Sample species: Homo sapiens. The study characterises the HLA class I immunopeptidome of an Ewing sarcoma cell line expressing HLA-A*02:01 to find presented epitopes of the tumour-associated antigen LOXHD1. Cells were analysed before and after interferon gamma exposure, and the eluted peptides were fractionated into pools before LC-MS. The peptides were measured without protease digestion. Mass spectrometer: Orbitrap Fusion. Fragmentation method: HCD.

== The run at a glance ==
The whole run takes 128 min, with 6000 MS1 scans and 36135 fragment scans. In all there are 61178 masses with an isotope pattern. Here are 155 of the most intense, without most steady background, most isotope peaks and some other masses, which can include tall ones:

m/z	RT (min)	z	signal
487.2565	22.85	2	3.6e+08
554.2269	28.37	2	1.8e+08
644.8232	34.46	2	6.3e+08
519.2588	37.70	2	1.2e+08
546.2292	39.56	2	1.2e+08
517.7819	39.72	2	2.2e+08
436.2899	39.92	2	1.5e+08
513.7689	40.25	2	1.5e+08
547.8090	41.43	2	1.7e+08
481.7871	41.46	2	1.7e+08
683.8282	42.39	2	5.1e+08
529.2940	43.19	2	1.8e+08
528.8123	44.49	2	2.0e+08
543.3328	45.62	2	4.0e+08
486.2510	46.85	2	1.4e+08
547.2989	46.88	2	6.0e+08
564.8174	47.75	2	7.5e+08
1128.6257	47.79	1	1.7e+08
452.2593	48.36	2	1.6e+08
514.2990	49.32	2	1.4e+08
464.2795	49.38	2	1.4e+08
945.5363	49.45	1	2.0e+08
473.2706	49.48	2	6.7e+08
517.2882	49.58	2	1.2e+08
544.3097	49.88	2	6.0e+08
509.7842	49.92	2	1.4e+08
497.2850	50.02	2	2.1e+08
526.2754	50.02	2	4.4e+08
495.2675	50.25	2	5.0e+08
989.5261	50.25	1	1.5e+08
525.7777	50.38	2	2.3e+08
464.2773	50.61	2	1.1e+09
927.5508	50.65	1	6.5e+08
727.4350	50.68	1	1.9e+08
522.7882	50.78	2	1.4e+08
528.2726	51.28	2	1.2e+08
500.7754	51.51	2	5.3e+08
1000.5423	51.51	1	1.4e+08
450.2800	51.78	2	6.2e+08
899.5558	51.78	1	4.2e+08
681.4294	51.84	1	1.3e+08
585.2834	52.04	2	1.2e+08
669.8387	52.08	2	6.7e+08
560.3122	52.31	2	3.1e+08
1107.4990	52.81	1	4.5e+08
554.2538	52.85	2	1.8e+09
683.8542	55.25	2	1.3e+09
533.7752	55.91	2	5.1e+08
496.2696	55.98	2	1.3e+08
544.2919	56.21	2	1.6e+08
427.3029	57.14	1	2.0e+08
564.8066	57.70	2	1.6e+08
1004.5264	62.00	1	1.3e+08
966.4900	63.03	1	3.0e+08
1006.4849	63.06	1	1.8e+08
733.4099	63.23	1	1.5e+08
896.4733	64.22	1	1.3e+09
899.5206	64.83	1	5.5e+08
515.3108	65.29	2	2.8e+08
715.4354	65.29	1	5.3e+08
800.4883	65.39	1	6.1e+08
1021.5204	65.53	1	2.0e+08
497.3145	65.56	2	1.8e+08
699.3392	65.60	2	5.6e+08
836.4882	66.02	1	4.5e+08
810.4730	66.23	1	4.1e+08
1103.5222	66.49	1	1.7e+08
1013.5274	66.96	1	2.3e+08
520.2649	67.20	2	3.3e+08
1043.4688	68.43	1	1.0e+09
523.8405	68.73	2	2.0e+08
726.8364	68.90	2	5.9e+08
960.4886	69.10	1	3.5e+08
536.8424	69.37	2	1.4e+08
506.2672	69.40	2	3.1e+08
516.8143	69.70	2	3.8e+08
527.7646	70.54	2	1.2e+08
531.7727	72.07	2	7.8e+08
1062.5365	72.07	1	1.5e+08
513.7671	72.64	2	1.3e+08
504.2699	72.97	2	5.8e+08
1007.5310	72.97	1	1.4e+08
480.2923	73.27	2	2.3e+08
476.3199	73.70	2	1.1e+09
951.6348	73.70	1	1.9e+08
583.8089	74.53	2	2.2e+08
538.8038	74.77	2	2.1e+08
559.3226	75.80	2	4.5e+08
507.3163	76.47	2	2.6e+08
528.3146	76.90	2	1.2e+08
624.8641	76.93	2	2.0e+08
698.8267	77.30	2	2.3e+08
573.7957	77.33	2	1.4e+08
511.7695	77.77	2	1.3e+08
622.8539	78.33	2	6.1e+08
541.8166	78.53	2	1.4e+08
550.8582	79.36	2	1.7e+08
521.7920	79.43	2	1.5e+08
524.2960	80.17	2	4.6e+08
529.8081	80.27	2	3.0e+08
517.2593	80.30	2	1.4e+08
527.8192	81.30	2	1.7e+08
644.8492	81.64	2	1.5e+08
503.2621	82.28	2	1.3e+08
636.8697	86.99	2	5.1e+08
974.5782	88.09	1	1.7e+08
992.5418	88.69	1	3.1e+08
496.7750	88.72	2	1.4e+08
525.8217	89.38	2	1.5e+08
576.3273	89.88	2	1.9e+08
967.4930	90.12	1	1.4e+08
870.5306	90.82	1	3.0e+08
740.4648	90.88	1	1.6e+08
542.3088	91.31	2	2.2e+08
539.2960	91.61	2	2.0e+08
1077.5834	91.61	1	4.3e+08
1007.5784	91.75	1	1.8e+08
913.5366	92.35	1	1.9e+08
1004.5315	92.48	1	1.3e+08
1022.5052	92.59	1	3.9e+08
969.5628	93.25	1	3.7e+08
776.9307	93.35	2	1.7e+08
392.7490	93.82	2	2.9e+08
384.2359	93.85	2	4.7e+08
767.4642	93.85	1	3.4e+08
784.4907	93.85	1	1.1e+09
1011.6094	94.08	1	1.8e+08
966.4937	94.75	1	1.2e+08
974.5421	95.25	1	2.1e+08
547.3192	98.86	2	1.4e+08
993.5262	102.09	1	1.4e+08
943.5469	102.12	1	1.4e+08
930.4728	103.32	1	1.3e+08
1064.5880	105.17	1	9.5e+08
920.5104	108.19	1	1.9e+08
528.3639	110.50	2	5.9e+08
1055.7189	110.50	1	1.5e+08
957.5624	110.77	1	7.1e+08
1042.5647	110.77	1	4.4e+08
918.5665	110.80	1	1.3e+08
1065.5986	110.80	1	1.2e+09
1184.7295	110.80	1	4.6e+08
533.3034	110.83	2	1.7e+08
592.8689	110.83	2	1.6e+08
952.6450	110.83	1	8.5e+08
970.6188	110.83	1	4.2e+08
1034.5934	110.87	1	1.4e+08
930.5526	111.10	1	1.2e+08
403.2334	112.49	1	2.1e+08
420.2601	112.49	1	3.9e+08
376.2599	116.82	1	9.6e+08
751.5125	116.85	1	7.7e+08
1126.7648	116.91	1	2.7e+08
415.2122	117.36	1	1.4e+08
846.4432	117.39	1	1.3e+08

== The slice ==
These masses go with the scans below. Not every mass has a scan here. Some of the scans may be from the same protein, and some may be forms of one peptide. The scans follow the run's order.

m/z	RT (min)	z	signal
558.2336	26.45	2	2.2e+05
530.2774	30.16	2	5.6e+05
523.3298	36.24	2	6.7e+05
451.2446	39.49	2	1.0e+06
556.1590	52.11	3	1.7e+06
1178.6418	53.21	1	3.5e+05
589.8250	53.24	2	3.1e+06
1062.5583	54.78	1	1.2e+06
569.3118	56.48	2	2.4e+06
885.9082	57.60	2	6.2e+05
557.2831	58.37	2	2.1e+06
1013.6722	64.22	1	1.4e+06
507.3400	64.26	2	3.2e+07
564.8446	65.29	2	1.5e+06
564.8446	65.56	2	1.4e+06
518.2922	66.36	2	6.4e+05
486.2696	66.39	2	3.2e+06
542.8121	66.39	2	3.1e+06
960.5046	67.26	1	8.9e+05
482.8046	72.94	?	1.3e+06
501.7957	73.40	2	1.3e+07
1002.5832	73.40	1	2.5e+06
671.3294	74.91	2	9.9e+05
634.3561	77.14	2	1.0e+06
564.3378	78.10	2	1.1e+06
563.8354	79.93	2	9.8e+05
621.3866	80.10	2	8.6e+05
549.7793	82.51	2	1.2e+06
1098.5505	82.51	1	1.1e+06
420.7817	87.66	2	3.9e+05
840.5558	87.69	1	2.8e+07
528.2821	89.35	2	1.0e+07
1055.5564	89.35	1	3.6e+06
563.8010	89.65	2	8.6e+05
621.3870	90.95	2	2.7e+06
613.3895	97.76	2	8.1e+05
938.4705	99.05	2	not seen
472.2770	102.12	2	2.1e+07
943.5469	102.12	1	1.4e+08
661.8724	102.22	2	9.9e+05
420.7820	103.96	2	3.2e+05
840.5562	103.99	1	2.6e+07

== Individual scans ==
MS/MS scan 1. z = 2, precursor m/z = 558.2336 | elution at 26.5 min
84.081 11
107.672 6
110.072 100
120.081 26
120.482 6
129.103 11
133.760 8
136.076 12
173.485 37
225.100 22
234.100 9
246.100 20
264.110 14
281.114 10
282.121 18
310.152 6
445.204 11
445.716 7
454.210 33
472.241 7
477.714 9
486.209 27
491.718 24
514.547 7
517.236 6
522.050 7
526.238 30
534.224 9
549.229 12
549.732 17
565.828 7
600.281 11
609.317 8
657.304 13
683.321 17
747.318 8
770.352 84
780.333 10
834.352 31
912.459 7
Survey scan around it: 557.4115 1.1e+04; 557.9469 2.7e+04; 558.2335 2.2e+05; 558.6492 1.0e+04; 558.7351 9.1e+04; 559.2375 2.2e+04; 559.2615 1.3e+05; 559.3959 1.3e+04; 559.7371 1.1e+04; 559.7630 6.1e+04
Identified fragments: no ion series assigned
Putative IDs: no confident match

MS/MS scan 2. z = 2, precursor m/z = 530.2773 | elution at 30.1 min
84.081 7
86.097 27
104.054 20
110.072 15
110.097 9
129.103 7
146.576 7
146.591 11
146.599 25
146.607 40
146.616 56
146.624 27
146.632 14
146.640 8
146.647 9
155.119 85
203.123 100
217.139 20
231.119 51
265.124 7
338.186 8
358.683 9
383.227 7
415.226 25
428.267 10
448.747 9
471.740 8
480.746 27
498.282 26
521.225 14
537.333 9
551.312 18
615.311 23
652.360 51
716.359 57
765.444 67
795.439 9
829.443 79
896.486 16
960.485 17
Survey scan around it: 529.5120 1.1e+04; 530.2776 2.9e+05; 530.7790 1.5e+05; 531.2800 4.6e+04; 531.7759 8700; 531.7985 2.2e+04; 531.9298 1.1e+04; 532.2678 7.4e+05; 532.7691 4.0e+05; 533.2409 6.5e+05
Identified fragments: 86.097 immonium L/I | 104.054 immonium M | 110.072 immonium H | 203.123 a2 | 231.119 b2 | 265.124 y2 | 338.186 y3-CH4SO | 358.683 y6²⁺ | 383.227 y7-CH4SO²⁺ | 415.226 y7²⁺ | 428.267 LTGR internal | 448.747 y8-CH4SO²⁺ | 471.740 b8²⁺ | 480.746 y8²⁺ | 498.282 parent-CH4SO²⁺ | 551.312 y5-CH4SO | 615.311 y5 | 652.360 y6-CH4SO | 716.359 y6 | 765.444 y7-CH4SO | 795.439 b7 | 829.443 y7 | 896.486 y8-CH4SO | 960.485 y8
Putative IDs:
1. VMLTGRHM(+15.99)V	0.99
From: Protein yippee-like 5 (YPEL5, P62699)

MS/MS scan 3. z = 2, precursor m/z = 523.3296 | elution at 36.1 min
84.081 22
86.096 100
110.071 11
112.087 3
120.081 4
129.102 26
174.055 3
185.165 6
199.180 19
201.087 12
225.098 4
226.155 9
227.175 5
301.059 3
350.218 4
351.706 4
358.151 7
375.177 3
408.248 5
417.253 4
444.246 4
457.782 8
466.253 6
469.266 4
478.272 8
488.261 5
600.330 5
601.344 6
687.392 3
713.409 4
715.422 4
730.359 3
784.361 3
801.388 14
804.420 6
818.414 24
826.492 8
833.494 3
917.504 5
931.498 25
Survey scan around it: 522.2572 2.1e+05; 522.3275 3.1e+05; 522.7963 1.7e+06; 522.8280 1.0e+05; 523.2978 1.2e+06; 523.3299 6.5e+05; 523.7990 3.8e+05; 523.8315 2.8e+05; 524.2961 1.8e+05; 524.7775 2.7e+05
Identified fragments: 84.081 immonium K-NH3 | 86.096 immonium L/I | 110.071 immonium H | 185.165 a2 | 350.218 b3 | 408.248 b7²⁺ | 417.253 y7²⁺ | 457.782 b8²⁺ | 687.392 b6 | 833.494 y7
Putative IDs:
1. VIHSHIKVI	0.99
From: Gamma-interferon-inducible protein 16 (IFI16, Q16666)

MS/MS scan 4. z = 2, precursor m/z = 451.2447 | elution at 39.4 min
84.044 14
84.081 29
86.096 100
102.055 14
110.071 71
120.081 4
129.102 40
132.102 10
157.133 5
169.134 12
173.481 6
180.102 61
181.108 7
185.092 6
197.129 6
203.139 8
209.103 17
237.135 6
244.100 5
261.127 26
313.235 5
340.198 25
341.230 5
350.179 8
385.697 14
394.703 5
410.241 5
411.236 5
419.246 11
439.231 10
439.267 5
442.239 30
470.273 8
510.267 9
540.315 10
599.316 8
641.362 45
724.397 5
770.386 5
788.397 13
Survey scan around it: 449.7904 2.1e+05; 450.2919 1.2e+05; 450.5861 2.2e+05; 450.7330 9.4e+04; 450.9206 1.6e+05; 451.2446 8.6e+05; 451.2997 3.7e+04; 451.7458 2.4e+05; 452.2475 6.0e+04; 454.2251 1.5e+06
Identified fragments: 86.096 immonium L/I | 110.071 immonium H | 132.102 y1 | 181.108 HA-CO internal | 197.129 b2-CH4SO | 203.139 y2 | 209.103 HA internal | 237.135 VH internal | 261.127 b2 | 340.198 y3 | 350.179 b6²⁺ | 385.697 b7²⁺ | 394.703 y7²⁺ | 419.246 parent-CH4SO²⁺ | 439.231 TTVH internal | 439.267 y4 | 442.239 parent-H2O²⁺ | 540.315 y5 | 641.362 y6 | 724.397 y7-CH4SO | 770.386 b7 | 788.397 y7
Putative IDs:
1. LM(+15.99)TTVHAI	0.99
From: Glyceraldehyde-3-phosphate dehydrogenase (GAPDH, P04406)

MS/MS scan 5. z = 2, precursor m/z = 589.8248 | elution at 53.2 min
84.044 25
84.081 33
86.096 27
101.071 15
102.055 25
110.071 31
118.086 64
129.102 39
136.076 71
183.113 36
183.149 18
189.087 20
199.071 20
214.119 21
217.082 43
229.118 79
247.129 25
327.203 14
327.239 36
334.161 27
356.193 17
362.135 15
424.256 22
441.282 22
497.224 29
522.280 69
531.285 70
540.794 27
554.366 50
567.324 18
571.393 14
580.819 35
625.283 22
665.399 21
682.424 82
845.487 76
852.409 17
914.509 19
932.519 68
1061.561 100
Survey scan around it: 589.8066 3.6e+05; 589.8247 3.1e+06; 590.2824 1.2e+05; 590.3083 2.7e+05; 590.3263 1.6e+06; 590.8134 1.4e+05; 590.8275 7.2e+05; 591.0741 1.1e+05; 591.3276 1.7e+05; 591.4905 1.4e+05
Identified fragments: 84.044 immonium E-H2O | 84.081 immonium K-NH3 | 86.096 immonium L/I | 101.071 immonium Q | 102.055 immonium E | 118.086 y1 | 136.076 immonium Y | 189.087 SE-CO internal | 199.071 SE-H2O internal | 214.119 VN internal | 217.082 SE internal | 229.118 y2-H2O | 247.129 y2 | 327.203 VNL internal | 327.239 b3 | 334.161 y3 | 356.193 NLQ internal | 424.256 b4-NH3 | 441.282 b4 | 497.224 y4 | 522.280 b9-H2O²⁺ | 531.285 b9²⁺ | 554.366 b5 | 580.819 parent-H2O²⁺ | 625.283 y5 | 665.399 b6-NH3 | 682.424 b6 | 845.487 b7 | 852.409 y7 | 914.509 b8-H2O | 932.519 b8 | 1061.561 b9
Putative IDs:
1. KVVNLQYSEV	0.99
From: Protein yippee-like 5 (YPEL5, P62699)

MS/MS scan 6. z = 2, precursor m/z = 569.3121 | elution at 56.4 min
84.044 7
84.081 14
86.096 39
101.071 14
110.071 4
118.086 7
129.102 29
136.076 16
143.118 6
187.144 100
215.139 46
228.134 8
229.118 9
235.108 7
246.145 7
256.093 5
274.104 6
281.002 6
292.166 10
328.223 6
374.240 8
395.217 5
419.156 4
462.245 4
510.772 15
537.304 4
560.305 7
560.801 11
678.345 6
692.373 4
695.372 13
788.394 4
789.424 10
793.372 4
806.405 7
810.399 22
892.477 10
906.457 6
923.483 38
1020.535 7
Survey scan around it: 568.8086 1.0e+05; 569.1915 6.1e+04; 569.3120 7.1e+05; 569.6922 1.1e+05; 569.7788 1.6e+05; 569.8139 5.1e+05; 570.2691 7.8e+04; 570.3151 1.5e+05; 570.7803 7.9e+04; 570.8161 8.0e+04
Identified fragments: 84.044 immonium Q-NH3 | 84.081 immonium K-NH3 | 86.096 immonium L/I | 101.071 immonium Q | 118.086 y1 | 136.076 immonium Y | 187.144 a2 | 215.139 b2 | 228.134 y2-H2O | 229.118 y2-NH3 | 246.145 y2 | 256.093 DGT-H2O internal | 274.104 DGT internal | 292.166 YK internal | 328.223 b3 | 374.240 y3 | 462.245 y8²⁺ | 510.772 b9²⁺ | 537.304 y4 | 560.305 parent-H2O²⁺ | 560.801 parent-NH3²⁺ | 678.345 y6-NH3 | 695.372 y6 | 793.372 y7-NH3 | 810.399 y7 | 892.477 b8 | 906.457 y8-NH3 | 923.483 y8 | 1020.535 b9
Putative IDs:
1. TLLDGTYKQV	0.99
From: Protein PTHB1 (BBS9, Q3SYG4)

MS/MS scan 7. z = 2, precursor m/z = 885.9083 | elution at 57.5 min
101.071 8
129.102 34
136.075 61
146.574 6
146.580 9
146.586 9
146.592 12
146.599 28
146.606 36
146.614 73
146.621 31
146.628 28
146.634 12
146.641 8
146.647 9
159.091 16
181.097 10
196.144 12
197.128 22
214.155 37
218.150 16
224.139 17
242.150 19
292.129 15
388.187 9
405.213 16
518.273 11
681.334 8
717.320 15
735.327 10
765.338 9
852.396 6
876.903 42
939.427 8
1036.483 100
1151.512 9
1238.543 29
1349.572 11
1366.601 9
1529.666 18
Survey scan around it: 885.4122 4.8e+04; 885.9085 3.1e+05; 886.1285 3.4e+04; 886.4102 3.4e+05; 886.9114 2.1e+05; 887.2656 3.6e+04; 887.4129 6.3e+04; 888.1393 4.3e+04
Identified fragments: 101.071 a1 | 136.075 immonium Y | 159.091 immonium W | 214.155 a2 | 218.150 y2 | 224.139 b2-H2O | 242.150 b2 | 292.129 YQ internal | 388.187 b3-NH3 | 405.213 b3 | 518.273 y5 | 681.334 y6 | 717.320 b6-H2O | 735.327 b6 | 765.338 y14²⁺ | 852.396 y8 | 876.903 parent-H2O²⁺ | 939.427 y9 | 1036.483 y10 | 1151.512 y11 | 1238.543 y12 | 1349.572 b13-H2O | 1366.601 y13 | 1529.666 y14
Putative IDs:
1. QLYQSDPSGNYGGWKA	0.99
From: Proteasome subunit alpha type-4 (PSMA4, P25789)

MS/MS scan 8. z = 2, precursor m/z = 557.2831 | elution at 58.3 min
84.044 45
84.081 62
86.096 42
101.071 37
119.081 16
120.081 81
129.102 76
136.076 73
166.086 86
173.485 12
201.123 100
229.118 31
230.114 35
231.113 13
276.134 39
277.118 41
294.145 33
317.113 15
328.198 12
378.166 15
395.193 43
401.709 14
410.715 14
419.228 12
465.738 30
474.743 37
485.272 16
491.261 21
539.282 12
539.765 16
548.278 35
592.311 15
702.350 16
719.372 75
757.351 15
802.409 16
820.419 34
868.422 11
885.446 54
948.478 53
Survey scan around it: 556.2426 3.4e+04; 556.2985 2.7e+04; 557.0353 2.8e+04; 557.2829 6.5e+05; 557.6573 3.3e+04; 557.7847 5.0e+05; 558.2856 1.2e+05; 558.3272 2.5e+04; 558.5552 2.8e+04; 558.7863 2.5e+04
Identified fragments: 84.044 immonium Q-NH3 | 84.081 immonium K-NH3 | 86.096 immonium L/I | 101.071 immonium Q | 120.081 immonium F | 136.076 immonium Y | 166.086 y1 | 201.123 a2 | 229.118 b2 | 230.114 TQ internal | 276.134 y2-H2O | 277.118 y2-NH3 | 294.145 y2 | 328.198 KQA internal | 378.166 y3-NH3 | 395.193 y3 | 401.709 b7-H2O²⁺ | 410.715 b7²⁺ | 465.738 b8-H2O²⁺ | 474.743 b8²⁺ | 485.272 b4 | 491.261 y8-NH3²⁺ | 539.282 b5-NH3 | 548.278 parent-H2O²⁺ | 702.350 b6-NH3 | 719.372 b6 | 757.351 y6 | 802.409 b7-H2O | 820.419 b7 | 868.422 y7-NH3 | 885.446 y7 | 948.478 b8
Putative IDs:
1. DIKQAYTQF	0.99
From: Proteasome subunit alpha type-4 (PSMA4, P25789)

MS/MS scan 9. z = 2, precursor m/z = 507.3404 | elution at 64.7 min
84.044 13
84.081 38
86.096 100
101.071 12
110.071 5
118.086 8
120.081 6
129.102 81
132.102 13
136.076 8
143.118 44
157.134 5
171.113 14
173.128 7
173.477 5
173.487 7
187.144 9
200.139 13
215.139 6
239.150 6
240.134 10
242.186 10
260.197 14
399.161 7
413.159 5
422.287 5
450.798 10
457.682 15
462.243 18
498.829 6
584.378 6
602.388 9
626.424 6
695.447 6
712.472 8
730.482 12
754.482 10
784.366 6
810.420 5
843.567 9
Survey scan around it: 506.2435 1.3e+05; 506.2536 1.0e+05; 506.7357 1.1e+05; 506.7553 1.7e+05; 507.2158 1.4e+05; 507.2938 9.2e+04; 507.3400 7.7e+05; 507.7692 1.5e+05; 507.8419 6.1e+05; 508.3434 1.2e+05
Identified fragments: 84.044 immonium Q-NH3 | 84.081 immonium K-NH3 | 86.096 immonium L/I | 101.071 immonium Q | 132.102 y1 | 143.118 a2 | 171.113 b2 | 187.144 TL-CO internal | 215.139 TL internal | 242.186 y2-H2O | 260.197 y2 | 422.287 y7²⁺ | 498.829 parent-NH3²⁺ | 584.378 y5-H2O | 602.388 y5 | 626.424 b6 | 712.472 y6-H2O | 730.482 y6 | 754.482 b7 | 843.567 y7
Putative IDs:
1. GLLKTLQKL	0.99
From: Chloride intracellular channel protein 4 (CLIC4, Q9Y696)

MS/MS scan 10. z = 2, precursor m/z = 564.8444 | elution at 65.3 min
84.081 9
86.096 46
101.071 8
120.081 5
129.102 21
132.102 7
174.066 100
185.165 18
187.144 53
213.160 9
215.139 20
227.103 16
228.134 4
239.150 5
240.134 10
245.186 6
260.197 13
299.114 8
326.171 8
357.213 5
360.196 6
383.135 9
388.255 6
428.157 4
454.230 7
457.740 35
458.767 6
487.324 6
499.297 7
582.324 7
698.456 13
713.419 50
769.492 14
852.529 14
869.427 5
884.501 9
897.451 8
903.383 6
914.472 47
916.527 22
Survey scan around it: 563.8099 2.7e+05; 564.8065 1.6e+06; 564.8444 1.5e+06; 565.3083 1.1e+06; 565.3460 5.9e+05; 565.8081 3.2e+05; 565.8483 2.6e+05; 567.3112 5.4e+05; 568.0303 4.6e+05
Identified fragments: 86.096 immonium L/I | 132.102 y1 | 185.165 a2 | 213.160 b2 | 245.186 y2 | 360.196 b3 | 458.767 y8²⁺ | 499.297 b9²⁺ | 698.456 y6 | 769.492 y7 | 852.529 y8-CH4SO | 884.501 b8 | 916.527 y8
Putative IDs:
1. LVM(+15.99)APRTVLL	0.90
From: HLA class I histocompatibility antigen, B alpha chain (HLA-B, P01889)

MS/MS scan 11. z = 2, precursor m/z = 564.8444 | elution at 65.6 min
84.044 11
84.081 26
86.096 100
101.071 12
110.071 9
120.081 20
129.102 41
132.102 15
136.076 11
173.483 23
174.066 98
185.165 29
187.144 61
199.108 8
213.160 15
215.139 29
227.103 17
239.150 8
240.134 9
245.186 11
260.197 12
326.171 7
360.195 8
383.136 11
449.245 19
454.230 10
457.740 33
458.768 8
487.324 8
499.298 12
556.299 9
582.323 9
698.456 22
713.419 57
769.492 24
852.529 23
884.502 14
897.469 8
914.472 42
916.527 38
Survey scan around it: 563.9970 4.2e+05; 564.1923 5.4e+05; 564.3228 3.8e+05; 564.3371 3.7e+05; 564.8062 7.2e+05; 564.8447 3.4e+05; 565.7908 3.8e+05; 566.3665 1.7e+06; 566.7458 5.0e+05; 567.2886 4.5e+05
Same precursor as scan 10 and at about the same time. The peaks in common include scan 10's b8, b9²⁺, y1, y2, y6, y7, y8 and y8²⁺.
Identified fragments: 86.096 immonium L/I | 132.102 y1 | 185.165 a2 | 213.160 b2 | 245.186 y2 | 360.195 b3 | 458.768 y8²⁺ | 499.298 b9²⁺ | 698.456 y6 | 769.492 y7 | 852.529 y8-CH4SO | 884.502 b8 | 916.527 y8
Putative IDs:
1. LVM(+15.99)APRTVLL	0.90
From: HLA class I histocompatibility antigen, B alpha chain (HLA-B, P01889)

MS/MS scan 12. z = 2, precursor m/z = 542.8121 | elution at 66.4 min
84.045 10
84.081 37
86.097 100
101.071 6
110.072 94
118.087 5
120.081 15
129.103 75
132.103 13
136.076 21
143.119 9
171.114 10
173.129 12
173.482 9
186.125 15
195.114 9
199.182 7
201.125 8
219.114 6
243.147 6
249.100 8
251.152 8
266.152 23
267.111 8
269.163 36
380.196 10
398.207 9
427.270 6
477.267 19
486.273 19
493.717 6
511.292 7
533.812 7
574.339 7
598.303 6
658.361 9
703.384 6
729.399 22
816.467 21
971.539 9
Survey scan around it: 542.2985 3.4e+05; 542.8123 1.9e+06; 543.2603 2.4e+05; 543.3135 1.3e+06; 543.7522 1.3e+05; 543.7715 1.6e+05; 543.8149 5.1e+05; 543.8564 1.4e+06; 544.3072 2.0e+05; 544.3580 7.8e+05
Identified fragments: 84.045 immonium E-H2O | 84.081 immonium K-NH3 | 86.097 immonium L/I | 110.072 immonium H | 120.081 immonium F | 132.103 y1 | 143.119 a2 | 171.114 b2 | 186.125 GK internal | 219.114 AF internal | 243.147 GGK internal | 249.100 EH-H2O internal | 251.152 y2-H2O | 267.111 EH internal | 269.163 y2 | 380.196 y3-H2O | 398.207 y3 | 427.270 b5 | 477.267 b9²⁺ | 486.273 y9²⁺ | 511.292 y4 | 533.812 parent-H2O²⁺ | 574.339 b6 | 658.361 y5 | 729.399 y6 | 816.467 b8 | 971.539 y9
Putative IDs:
1. LGGKAFLEHL	0.99
From: Centrosomal protein of 76 kDa (CEP76, Q8TAP6)

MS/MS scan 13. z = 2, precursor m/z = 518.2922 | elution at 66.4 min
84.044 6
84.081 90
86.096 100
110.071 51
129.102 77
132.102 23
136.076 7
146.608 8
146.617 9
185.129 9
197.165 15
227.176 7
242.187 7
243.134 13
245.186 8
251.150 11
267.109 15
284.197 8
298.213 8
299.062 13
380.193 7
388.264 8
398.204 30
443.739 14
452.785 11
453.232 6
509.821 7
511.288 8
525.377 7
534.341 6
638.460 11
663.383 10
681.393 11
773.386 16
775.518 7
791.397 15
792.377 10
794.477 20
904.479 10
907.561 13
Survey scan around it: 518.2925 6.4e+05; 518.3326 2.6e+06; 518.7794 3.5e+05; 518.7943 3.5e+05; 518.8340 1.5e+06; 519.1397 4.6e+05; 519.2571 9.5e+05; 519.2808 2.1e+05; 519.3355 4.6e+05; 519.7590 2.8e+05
Identified fragments: no ion series assigned
Putative IDs: none found
Some peaks fit a peptide that may have been co-isolated: KLLAVIHEL/2 at m/z 518.33, with 132.102 y1 | 242.187 b2 | 398.204 y3 | 511.288 y4 | 525.377 b5 | 638.460 b6 | 681.393 y6 | 775.518 b7 | 794.477 y7 | 907.561 y8

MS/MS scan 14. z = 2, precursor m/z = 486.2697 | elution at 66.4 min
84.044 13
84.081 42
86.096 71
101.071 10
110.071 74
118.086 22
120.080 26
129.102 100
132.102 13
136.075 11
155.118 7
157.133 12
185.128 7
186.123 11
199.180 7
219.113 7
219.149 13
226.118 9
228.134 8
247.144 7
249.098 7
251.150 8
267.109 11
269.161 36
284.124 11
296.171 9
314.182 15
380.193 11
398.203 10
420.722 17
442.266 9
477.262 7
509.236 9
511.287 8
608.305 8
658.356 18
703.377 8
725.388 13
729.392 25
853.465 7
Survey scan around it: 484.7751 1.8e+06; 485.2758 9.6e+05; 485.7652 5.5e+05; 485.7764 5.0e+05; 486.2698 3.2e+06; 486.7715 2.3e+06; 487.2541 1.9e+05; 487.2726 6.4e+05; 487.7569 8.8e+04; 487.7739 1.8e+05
Compared with scan 12, this peptide measures about 113.08 Da lighter. Shared peaks include scan 12's y1, y2, y3, y4, y5 and y6. Shifted by that mass, divided by the ion's charge: that scan's b5 to 314.182 (b4 here), b8 to 703.377 (b7 here), b9²⁺ to 420.722 (b8²⁺ here).
Identified fragments: 84.044 immonium E-H2O | 84.081 immonium K-NH3 | 86.096 immonium L/I | 110.071 immonium H | 120.080 immonium F | 132.102 y1 | 186.123 GK internal | 219.113 AF internal | 226.118 b3-NH3 | 247.144 y4-H2O²⁺ | 249.098 EH-H2O internal | 251.150 y2-H2O | 267.109 EH internal | 269.161 y2 | 296.171 b4-H2O | 314.182 b4 | 380.193 y3-H2O | 398.203 y3 | 420.722 b8²⁺ | 477.262 parent-H2O²⁺ | 511.287 y4 | 658.356 y5 | 703.377 b7 | 729.392 y6
Putative IDs:
1. GGKAFLEHL	0.99
From: Centrosomal protein of 76 kDa (CEP76, Q8TAP6)

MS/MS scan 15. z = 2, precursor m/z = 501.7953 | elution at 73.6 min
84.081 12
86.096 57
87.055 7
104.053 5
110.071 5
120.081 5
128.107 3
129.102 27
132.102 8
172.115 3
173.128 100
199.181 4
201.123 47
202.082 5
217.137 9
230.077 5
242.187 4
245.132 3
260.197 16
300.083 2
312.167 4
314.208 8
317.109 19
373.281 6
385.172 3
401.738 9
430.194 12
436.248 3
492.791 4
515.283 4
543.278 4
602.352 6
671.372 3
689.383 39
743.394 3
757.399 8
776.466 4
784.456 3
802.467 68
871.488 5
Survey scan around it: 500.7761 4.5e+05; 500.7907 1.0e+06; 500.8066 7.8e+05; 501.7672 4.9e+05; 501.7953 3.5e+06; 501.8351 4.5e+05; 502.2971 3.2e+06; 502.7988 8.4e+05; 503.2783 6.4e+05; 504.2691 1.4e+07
Identified fragments: 84.081 immonium K-NH3 | 86.096 immonium L/I | 87.055 immonium N | 132.102 y1 | 173.128 a2 | 201.123 b2 | 202.082 SN internal | 230.077 ND internal | 242.187 y2-H2O | 260.197 y2 | 314.208 b3 | 317.109 SND internal | 373.281 y3 | 401.738 y7²⁺ | 430.194 LSND internal | 436.248 b8²⁺ | 492.791 parent-H2O²⁺ | 515.283 b5 | 602.352 y5 | 671.372 y6-H2O | 689.383 y6 | 743.394 b7 | 784.456 y7-H2O | 802.467 y7 | 871.488 b8
Putative IDs:
1. SLLSNDLKL	0.99
From: Gamma-interferon-inducible protein 16 (IFI16, Q16666) (or a close relative)

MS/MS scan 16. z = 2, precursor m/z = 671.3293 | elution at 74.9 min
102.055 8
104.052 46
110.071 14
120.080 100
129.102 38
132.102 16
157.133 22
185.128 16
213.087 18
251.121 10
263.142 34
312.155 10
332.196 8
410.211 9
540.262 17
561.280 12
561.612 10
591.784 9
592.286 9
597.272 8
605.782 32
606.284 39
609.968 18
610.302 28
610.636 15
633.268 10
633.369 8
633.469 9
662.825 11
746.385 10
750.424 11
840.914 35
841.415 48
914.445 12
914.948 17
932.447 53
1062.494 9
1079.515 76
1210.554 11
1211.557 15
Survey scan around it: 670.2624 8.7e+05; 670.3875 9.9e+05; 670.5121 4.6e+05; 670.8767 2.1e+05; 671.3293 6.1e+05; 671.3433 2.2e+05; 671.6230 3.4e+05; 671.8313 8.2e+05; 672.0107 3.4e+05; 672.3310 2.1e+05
Identified fragments: 102.055 immonium E | 104.052 immonium M | 120.080 immonium F | 132.102 y1 | 263.142 y2 | 410.211 y3 | 540.262 b9²⁺ | 597.272 b10-NH3²⁺ | 605.782 b10²⁺ | 606.284 b10²⁺ M+1 | 746.385 b6 | 914.445 b8-H2O | 932.447 b8 | 1062.494 b9-NH3 | 1079.515 b9 | 1210.554 b10 | 1211.557 b10 M+1
Putative IDs:
1. KVFNQEGEFML	0.90
From: Tripartite motif-containing protein 2 (TRIM2, Q9C040)

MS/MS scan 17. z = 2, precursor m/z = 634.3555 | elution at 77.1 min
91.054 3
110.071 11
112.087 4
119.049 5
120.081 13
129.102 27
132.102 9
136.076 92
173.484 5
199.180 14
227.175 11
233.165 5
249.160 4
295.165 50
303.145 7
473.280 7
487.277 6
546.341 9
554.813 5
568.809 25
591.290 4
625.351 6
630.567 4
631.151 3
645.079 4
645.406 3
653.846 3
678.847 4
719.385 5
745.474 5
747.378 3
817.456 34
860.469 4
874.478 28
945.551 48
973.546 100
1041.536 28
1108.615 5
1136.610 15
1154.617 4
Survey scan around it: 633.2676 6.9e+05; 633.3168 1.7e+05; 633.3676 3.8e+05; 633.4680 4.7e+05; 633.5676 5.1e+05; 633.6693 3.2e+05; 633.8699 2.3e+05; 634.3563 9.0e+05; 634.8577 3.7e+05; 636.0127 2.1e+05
Identified fragments: 112.087 immonium R-NH3 | 132.102 y1 | 136.076 immonium Y | 199.180 a2 | 227.175 b2 | 295.165 y2 | 487.277 b9²⁺ | 546.341 b4 | 568.809 b10²⁺ | 625.351 parent-H2O²⁺ | 645.406 b5 | 817.456 b7 | 860.469 y8-H2O | 874.478 b8 | 945.551 a9 | 973.546 b9 | 1041.536 y9 | 1108.615 a10 | 1136.610 b10 | 1154.617 y10
Putative IDs:
1. ILYRVGDGVYL	0.99
From: DNA (cytosine-5)-methyltransferase 1 (DNMT1, P26358)

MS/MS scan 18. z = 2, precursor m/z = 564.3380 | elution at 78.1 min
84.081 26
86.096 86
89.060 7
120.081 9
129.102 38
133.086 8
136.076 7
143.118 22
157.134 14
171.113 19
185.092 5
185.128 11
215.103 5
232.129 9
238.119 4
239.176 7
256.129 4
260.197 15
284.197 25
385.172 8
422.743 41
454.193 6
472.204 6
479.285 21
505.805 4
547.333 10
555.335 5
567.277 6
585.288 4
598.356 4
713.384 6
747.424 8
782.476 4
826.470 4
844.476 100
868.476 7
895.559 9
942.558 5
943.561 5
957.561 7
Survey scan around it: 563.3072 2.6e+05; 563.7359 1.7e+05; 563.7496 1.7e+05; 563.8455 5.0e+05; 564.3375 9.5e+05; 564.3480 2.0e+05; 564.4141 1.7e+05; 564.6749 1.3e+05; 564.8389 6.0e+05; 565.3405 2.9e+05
Identified fragments: 84.081 immonium K-NH3 | 86.096 immonium L/I | 143.118 a2 | 171.113 b2 | 185.092 PS internal | 238.119 PSA-H2O internal | 256.129 PSA internal | 260.197 y2 | 284.197 b3 | 385.172 PSAE internal | 422.743 y8²⁺ | 472.204 PSAES internal | 479.285 y9²⁺ | 555.335 parent-H2O²⁺ | 585.288 PSAESI internal | 747.424 y7 | 826.470 y8-H2O | 844.476 y8 | 868.476 b9 | 957.561 y9
Putative IDs:
1. GLLPSAESIKL	0.90
From: Uncharacterized protein C4orf36 (C4orf36, Q96KX1)

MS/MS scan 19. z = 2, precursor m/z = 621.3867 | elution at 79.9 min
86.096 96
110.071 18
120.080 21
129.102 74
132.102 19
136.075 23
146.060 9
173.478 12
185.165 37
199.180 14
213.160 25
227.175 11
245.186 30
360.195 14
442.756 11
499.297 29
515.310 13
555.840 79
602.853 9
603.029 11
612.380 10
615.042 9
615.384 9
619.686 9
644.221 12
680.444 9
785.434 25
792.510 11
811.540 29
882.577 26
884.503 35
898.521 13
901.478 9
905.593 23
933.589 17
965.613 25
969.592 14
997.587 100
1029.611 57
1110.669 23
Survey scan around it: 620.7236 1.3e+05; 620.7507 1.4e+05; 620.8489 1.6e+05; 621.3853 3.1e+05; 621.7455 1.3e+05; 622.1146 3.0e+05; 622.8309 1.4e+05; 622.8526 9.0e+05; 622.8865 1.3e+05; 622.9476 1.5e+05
Relative to scan 10, the neutral mass is about 113.08 Da heavier. Shared peaks include that scan's b2, b3, b8, b9²⁺, y1 and y2. Shifted by that mass, divided by the ion's charge: that scan's y6 to 811.540 (y7 here), y7 to 882.577 (y8 here), y8 to 1029.611 (y9 here), y8²⁺ to 515.310 (y9²⁺ here).
Identified fragments: 86.096 immonium L/I | 132.102 y1 | 185.165 a2 | 213.160 b2 | 227.175 y2-H2O | 245.186 y2 | 360.195 b3 | 442.756 b8²⁺ | 499.297 b9²⁺ | 515.310 y9²⁺ | 555.840 b10²⁺ | 612.380 parent-H2O²⁺ | 680.444 PRTVLL internal | 785.434 b7 | 811.540 y7 | 882.577 y8 | 884.503 b8 | 933.589 b9-CH4SO | 965.613 y9-CH4SO | 969.592 a9 | 997.587 b9 | 1029.611 y9 | 1110.669 b10
Putative IDs:
1. LVM(+15.99)APRTVLLL	0.99
From: HLA class I histocompatibility antigen, B alpha chain (HLA-B, P01889)

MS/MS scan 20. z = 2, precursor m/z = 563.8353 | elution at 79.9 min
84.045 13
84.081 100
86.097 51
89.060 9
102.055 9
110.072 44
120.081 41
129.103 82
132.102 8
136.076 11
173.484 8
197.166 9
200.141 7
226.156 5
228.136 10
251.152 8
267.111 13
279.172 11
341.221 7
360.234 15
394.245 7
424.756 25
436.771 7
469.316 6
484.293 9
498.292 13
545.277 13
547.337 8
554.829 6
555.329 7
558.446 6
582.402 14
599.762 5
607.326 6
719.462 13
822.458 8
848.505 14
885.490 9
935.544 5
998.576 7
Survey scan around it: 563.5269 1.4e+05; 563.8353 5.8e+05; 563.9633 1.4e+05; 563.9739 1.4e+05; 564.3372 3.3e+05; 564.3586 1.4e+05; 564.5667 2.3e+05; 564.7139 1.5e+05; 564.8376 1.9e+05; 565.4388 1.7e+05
Identified fragments: 84.045 immonium E-H2O | 84.081 immonium K-NH3 | 86.097 immonium L/I | 102.055 immonium E | 110.072 immonium H | 120.081 immonium F | 132.102 y1 | 200.141 LN-CO internal | 226.156 b4-H2O²⁺ | 228.136 LN internal | 251.152 LH internal | 267.111 HE internal | 279.172 y2 | 341.221 LNL internal | 360.234 b6²⁺ | 424.756 b7²⁺ | 469.316 b4 | 498.292 b8²⁺ | 545.277 y4 | 554.829 parent-H2O²⁺ | 555.329 parent-NH3²⁺ | 582.402 b5 | 719.462 b6 | 848.505 b7 | 885.490 y7 | 998.576 y8
Putative IDs:
1. KLNLLHEFL	0.99
From: DNA (cytosine-5)-methyltransferase 1 (DNMT1, P26358)

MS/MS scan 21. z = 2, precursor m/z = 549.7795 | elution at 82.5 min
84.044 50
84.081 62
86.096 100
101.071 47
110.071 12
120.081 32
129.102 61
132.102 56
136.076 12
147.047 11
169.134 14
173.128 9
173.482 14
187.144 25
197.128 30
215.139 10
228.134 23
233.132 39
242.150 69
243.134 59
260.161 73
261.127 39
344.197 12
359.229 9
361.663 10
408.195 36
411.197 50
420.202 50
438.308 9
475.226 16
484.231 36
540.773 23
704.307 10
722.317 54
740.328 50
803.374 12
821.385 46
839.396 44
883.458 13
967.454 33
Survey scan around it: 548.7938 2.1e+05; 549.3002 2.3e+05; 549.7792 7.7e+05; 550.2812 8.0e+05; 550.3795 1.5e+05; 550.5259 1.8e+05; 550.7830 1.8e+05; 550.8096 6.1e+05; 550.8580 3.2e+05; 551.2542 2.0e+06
Identified fragments: 84.044 immonium Q-NH3 | 86.096 immonium L/I | 101.071 immonium Q | 120.081 immonium F | 132.102 y1 | 197.128 b2-CH4SO | 228.134 VQ internal | 233.132 a2 | 242.150 y2-H2O | 243.134 y2-NH3 | 260.161 y2 | 261.127 b2 | 344.197 b3-CH4SO | 359.229 y3 | 408.195 b3 | 540.773 parent-H2O²⁺ | 722.317 b7-H2O | 740.328 b7 | 821.385 b8-H2O | 839.396 b8 | 967.454 b9
Putative IDs:
1. M(+15.99)LFSSGTVQL	0.99
From: PHD finger protein 6 (PHF6, Q8IWS0)

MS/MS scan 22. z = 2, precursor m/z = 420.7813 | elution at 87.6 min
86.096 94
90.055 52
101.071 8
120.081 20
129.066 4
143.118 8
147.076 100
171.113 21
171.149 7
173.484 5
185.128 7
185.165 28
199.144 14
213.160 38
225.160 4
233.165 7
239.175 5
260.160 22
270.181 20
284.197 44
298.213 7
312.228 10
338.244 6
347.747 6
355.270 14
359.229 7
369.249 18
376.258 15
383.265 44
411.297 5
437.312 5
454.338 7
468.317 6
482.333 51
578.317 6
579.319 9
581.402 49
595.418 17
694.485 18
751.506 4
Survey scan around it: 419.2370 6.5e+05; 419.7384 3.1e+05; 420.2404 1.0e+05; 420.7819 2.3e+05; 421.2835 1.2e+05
Identified fragments: 86.096 immonium L/I | 90.055 y1 | 129.066 y2-H2O | 143.118 AV-CO internal | 147.076 y2 | 171.113 AV internal | 171.149 VV-CO internal | 185.128 LA internal | 185.165 a2 | 199.144 VV internal | 213.160 b2 | 260.160 y3 | 270.181 AVV internal | 284.197 b3 | 298.213 VVV internal | 312.228 VVI internal | 355.270 a4 | 359.229 y4 | 369.249 AVVV internal | 383.265 b4 | 411.297 VVVI internal | 454.338 a5 | 482.333 b5 | 581.402 b6 | 694.485 b7 | 751.506 b8
Putative IDs:
1. VLAVVVIGA	0.95
From: HLA class I histocompatibility antigen, B alpha chain (HLA-B, P01889)

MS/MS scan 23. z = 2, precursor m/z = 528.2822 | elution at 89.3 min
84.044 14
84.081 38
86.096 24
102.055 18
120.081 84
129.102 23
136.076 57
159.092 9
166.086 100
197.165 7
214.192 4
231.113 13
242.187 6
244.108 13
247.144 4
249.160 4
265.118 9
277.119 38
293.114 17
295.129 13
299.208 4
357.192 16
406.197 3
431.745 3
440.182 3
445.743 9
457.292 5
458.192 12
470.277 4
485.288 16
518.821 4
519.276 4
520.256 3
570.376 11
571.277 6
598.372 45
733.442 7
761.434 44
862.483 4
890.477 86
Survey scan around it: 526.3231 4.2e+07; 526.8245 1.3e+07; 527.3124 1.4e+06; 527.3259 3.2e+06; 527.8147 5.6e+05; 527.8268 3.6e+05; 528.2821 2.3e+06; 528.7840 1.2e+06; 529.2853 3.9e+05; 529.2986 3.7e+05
Identified fragments: 84.044 immonium E-H2O | 84.081 immonium K-NH3 | 86.096 immonium L/I | 102.055 immonium E | 120.081 immonium F | 136.076 immonium Y | 159.092 immonium W | 166.086 y1 | 214.192 a2 | 242.187 b2 | 244.108 GW internal | 265.118 YE-CO internal | 277.119 y2-H2O | 293.114 YE internal | 295.129 y2 | 299.208 b3 | 357.192 LGW internal | 406.197 IYE internal | 440.182 y3-H2O | 445.743 b7²⁺ | 457.292 a4 | 458.192 y3 | 470.277 LGWI internal | 485.288 b4 | 519.276 parent-H2O²⁺ | 520.256 GWIY internal | 570.376 a5 | 571.277 y4 | 598.372 b5 | 733.442 a6 | 761.434 b6 | 862.483 a7 | 890.477 b7
Putative IDs:
1. KLGWIYEF	0.99
From: Protein yippee-like 5 (YPEL5, P62699)

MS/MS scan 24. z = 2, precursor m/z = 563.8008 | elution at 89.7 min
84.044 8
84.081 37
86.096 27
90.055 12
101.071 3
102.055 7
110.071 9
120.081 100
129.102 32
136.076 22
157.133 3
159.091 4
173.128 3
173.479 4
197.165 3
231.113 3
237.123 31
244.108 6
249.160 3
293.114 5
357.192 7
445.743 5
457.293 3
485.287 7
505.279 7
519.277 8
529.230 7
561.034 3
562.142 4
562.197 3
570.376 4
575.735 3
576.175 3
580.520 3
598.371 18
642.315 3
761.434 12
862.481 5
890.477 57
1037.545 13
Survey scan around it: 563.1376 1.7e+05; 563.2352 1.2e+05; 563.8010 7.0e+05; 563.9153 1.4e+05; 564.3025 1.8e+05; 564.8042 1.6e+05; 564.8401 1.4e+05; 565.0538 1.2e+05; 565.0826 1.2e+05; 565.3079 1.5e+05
Against scan 23, this peptide measures about 71.04 Da heavier. The peaks in common include that scan's b4, b5, b6, b7 and b7²⁺. Shifted by that mass: scan 23's y1 to 237.123 (y2 here), y3 to 529.230 (y4 here), y4 to 642.315 (y5 here).
Identified fragments: 84.044 immonium E-H2O | 84.081 immonium K-NH3 | 86.096 immonium L/I | 90.055 y1 | 102.055 immonium E | 120.081 immonium F | 136.076 immonium Y | 159.091 immonium W | 237.123 y2 | 244.108 GW internal | 293.114 YE internal | 357.192 LGW internal | 445.743 b7²⁺ | 457.293 a4 | 485.287 b4 | 519.277 b8²⁺ | 529.230 y4 | 570.376 a5 | 598.371 b5 | 642.315 y5 | 761.434 b6 | 862.481 a7 | 890.477 b7 | 1037.545 b8
Putative IDs:
1. KLGWIYEFA	0.99
From: Protein yippee-like 5 (YPEL5, P62699)

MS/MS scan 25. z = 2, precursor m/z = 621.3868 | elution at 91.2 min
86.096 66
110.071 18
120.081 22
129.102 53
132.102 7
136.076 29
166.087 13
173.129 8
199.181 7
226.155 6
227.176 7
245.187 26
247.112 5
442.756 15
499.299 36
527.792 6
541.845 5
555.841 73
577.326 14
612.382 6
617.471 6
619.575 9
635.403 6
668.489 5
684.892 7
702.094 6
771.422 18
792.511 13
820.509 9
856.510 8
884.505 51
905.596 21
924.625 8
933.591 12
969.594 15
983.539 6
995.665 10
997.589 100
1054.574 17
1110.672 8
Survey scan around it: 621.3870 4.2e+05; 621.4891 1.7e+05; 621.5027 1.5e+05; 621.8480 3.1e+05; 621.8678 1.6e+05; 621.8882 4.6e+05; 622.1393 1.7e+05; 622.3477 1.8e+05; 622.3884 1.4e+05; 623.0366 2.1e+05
Identified fragments: 86.096 immonium L/I | 132.102 y1 | 227.176 y2-H2O | 245.187 y2 | 247.112 b2 | 442.756 b8²⁺ | 499.299 b9²⁺ | 555.841 b10²⁺ | 612.382 parent-H2O²⁺ | 771.422 b7 | 820.509 b8-CH4SO | 856.510 a8 | 884.505 b8 | 924.625 y8 | 933.591 b9-CH4SO | 969.594 a9 | 995.665 y9 | 997.589 b9 | 1110.672 b10
Putative IDs:
1. VM(+15.99)APRTVLLLL	0.99
From: HLA class I histocompatibility antigen, B alpha chain (HLA-B, P01889)

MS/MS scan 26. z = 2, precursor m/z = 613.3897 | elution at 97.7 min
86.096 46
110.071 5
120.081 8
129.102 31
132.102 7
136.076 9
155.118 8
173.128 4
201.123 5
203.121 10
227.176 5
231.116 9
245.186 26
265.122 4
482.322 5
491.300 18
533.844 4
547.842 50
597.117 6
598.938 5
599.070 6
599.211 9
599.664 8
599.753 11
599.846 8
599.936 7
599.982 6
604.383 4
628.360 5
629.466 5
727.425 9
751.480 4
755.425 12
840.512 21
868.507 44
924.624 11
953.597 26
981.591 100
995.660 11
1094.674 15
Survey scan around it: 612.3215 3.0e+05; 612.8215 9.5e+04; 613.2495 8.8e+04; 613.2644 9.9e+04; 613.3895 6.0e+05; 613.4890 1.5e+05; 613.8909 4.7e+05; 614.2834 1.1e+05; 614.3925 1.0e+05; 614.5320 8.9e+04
Against scan 25, this peptide measures about 15.99 Da lighter. Shared peaks include scan 25's y1, y2, y8 and y9. Shifted by that mass, divided by the ion's charge: scan 25's b2 to 231.116, b7 to 755.425, b8 to 868.507, b9 to 981.591, b9²⁺ to 491.300.
Identified fragments: 86.096 immonium L/I | 132.102 y1 | 173.128 TV-CO internal | 201.123 TV internal | 203.121 a2 | 227.176 y2-H2O | 231.116 b2 | 245.186 y2 | 491.300 b9²⁺ | 547.842 b10²⁺ | 604.383 parent-H2O²⁺ | 727.425 a7 | 755.425 b7 | 840.512 a8 | 868.507 b8 | 924.624 y8 | 953.597 a9 | 981.591 b9 | 995.660 y9 | 1094.674 b10
Putative IDs:
1. VMAPRTVLLLL	0.99
From: HLA class I histocompatibility antigen, B alpha chain (HLA-B, P01889)

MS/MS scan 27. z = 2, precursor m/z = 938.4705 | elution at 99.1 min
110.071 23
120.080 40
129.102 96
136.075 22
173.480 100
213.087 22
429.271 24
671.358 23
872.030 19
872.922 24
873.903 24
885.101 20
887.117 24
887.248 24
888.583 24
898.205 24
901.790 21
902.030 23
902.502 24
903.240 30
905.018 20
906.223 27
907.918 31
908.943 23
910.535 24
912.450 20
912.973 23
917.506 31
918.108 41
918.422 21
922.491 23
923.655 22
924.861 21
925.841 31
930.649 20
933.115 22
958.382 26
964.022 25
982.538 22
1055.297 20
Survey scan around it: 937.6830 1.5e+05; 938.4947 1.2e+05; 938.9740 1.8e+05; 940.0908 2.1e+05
Identified fragments: no ion series assigned
Putative IDs: unknown

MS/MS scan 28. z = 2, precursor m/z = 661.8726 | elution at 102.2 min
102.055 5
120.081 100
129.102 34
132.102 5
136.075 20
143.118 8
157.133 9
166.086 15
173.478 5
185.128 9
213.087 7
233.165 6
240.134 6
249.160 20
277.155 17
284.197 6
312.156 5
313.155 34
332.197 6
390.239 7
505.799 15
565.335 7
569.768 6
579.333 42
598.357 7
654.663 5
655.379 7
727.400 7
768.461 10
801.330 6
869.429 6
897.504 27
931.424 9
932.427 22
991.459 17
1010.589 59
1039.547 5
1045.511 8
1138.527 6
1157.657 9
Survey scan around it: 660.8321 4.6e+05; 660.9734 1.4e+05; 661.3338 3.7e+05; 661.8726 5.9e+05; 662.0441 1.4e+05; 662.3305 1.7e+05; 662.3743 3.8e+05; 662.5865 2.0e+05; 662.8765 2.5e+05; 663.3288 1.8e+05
Identified fragments: 102.055 immonium E | 120.081 immonium F | 143.118 a2 | 166.086 y1 | 284.197 b3 | 313.155 y2 | 505.799 b9²⁺ | 579.333 b10²⁺ | 655.379 b6 | 768.461 b7 | 897.504 b8 | 1010.589 b9 | 1039.547 y8 | 1157.657 b10
Putative IDs:
1. GLIEKNIELFF	0.99
From: DNA (cytosine-5)-methyltransferase 1 (DNMT1, P26358)

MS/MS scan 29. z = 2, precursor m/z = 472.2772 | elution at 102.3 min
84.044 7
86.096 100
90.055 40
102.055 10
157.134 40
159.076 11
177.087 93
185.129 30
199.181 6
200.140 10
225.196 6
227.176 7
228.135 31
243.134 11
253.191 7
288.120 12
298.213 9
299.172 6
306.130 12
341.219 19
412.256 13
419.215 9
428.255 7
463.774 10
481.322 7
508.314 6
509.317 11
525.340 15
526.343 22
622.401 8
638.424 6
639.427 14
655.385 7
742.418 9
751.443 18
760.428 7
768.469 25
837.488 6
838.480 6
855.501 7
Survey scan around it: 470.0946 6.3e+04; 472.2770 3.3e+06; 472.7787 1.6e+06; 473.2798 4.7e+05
Identified fragments: 84.044 immonium E-H2O | 86.096 immonium L/I | 90.055 y1 | 102.055 immonium E | 157.134 a2 | 159.076 y2-H2O | 177.087 y2 | 185.129 b2 | 199.181 LL-CO internal | 200.140 LN-CO internal | 227.176 LL internal | 228.135 LN internal | 243.134 LE internal | 288.120 y3-H2O | 298.213 b3 | 306.130 y3 | 341.219 LLN internal | 412.256 b4 | 419.215 y4 | 508.314 b5-NH3 | 525.340 b5 | 638.424 b6
Putative IDs:
1. ALLNLLESA	0.99
From: Receptor-type tyrosine-protein phosphatase C (PTPRC, P08575)

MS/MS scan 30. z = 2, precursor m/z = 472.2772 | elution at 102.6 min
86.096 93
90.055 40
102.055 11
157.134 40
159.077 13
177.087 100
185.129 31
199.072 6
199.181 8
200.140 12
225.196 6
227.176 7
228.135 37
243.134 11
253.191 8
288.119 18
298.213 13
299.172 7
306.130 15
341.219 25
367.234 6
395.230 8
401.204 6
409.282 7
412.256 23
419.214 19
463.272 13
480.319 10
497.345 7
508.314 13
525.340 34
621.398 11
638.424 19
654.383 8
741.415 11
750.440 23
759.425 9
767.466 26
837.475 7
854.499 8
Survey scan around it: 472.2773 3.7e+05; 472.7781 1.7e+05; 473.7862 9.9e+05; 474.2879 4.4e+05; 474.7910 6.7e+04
The same precursor as scan 29 and at about the same time. Recurring here: scan 29's b3, b4, b5, b6, y1, y2, y3 and y4.
Identified fragments: 86.096 immonium L/I | 90.055 y1 | 102.055 immonium E | 157.134 a2 | 159.077 y2-H2O | 177.087 y2 | 185.129 b2 | 199.181 LL-CO internal | 200.140 LN-CO internal | 227.176 LL internal | 228.135 LN internal | 243.134 LE internal | 288.119 y3-H2O | 298.213 b3 | 306.130 y3 | 341.219 LLN internal | 395.230 b4-NH3 | 401.204 y4-H2O | 412.256 b4 | 419.214 y4 | 463.272 parent-H2O²⁺ | 497.345 a5 | 508.314 b5-NH3 | 525.340 b5 | 621.398 b6-NH3 | 638.424 b6 | 741.415 y7-H2O | 750.440 b7-NH3 | 759.425 y7 | 767.466 b7 | 837.475 b8-NH3 | 854.499 b8
Putative IDs:
1. ALLNLLESA	0.99
From: Receptor-type tyrosine-protein phosphatase C (PTPRC, P08575)

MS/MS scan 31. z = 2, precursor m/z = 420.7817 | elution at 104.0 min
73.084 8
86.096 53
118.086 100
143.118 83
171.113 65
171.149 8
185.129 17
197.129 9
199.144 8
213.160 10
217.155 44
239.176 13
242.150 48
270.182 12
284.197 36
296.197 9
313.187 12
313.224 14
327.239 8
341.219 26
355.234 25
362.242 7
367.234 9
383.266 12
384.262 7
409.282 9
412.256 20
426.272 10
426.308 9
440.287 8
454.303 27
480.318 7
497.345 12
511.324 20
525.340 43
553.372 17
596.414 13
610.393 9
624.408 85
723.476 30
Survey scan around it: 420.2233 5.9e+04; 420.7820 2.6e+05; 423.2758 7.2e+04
Identified fragments: 86.096 immonium L/I | 118.086 y1 | 143.118 a2 | 171.113 b2 | 185.129 LA internal | 199.144 y2-H2O | 213.160 VL internal | 217.155 y2 | 242.150 b3 | 270.182 AVV internal | 284.197 LAV internal | 313.224 a4 | 341.219 b4 | 355.234 AVLA internal | 383.266 VLAV internal | 426.308 a5 | 454.303 b5 | 497.345 a6 | 525.340 b6 | 596.414 a7 | 624.408 b7 | 723.476 b8
Putative IDs:
1. GLAVLAVVV	0.85
2. GLVAVALVV	0.05
Another sequence also explains some of the peaks.
From: HLA class I histocompatibility antigen, B alpha chain (HLA-B, P01889)

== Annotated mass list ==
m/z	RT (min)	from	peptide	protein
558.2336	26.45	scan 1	not assigned	-
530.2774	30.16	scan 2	VMLTGRHM(+15.99)V	YPEL5
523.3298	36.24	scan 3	VIHSHIKVI	IFI16
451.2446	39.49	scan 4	LM(+15.99)TTVHAI	GAPDH
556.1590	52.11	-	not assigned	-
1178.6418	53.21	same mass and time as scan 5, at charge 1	KVVNLQYSEV	YPEL5
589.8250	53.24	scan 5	KVVNLQYSEV	YPEL5
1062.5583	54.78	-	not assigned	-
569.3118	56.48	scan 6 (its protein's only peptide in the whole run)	TLLDGTYKQV	BBS9 (rests on one peptide)
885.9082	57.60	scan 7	QLYQSDPSGNYGGWKA	PSMA4
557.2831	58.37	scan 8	DIKQAYTQF	PSMA4
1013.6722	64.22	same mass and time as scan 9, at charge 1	GLLKTLQKL	CLIC4
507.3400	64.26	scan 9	GLLKTLQKL	CLIC4
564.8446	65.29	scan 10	LVM(+15.99)APRTVLL	HLA-B
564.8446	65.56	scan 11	LVM(+15.99)APRTVLL	HLA-B
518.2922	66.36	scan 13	not assigned	-
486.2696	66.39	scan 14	GGKAFLEHL	CEP76
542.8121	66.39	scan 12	LGGKAFLEHL	CEP76
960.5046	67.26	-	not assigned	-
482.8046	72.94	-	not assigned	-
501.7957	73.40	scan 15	SLLSNDLKL	IFI16 (or a close relative)
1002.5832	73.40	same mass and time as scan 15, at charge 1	SLLSNDLKL	IFI16 (or a close relative)
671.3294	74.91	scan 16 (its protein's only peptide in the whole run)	KVFNQEGEFML	TRIM2 (rests on one peptide)
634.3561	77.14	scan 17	ILYRVGDGVYL	DNMT1
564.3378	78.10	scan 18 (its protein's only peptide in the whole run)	GLLPSAESIKL	C4orf36 (rests on one peptide)
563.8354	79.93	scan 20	KLNLLHEFL	DNMT1
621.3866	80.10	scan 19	LVM(+15.99)APRTVLLL	HLA-B
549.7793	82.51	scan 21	M(+15.99)LFSSGTVQL	PHF6
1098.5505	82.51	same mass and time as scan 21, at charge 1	M(+15.99)LFSSGTVQL	PHF6
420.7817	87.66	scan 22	VLAVVVIGA	HLA-B
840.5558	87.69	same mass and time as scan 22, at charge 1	VLAVVVIGA	HLA-B
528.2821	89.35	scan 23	KLGWIYEF	YPEL5
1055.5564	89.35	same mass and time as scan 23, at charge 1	KLGWIYEF	YPEL5
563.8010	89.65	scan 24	KLGWIYEFA	YPEL5
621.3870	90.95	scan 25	VM(+15.99)APRTVLLLL	HLA-B
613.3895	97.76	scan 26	VMAPRTVLLLL	HLA-B
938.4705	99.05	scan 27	not assigned	-
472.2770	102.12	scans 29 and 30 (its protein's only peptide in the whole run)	ALLNLLESA	PTPRC (rests on one peptide)
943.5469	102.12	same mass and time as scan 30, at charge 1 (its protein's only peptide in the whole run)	ALLNLLESA	PTPRC (rests on one peptide)
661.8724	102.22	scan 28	GLIEKNIELFF	DNMT1
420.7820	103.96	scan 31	GLAVLAVVV	HLA-B
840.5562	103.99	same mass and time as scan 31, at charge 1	GLAVLAVVV	HLA-B

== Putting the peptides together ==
- Scans 2, 5, 23 and 24: 4 peptides of Protein yippee-like 5 (YPEL5, P62699). These scans cover residues 47-56, 60-68 and 79-87 of its 121 residues.
- Scans 3 and 15: 2 peptides of Gamma-interferon-inducible protein 16 (IFI16, Q16666). These scans cover residues 27-35 and 753-761 of its 785 residues. 1 of the peptides could also come from a close relative.
- Scans 7 and 8: 2 peptides of Proteasome subunit alpha type-4 (PSMA4, P25789). These scans cover residues 116-124 and 146-161 of its 261 residues.
- Scans 10, 11, 19, 22, 25, 26 and 31: 5 peptides of HLA class I histocompatibility antigen, B alpha chain (HLA-B, P01889). These scans cover residues 2-13 and 314-325 of its 362 residues.
- Scans 12 and 14: 2 peptides of Centrosomal protein of 76 kDa (CEP76, Q8TAP6). These scans cover residues 113-122 of its 659 residues.
- Scans 17, 20 and 28: 3 peptides of DNA (cytosine-5)-methyltransferase 1 (DNMT1, P26358). These scans cover residues 45-53, 425-435 and 931-941 of its 1616 residues.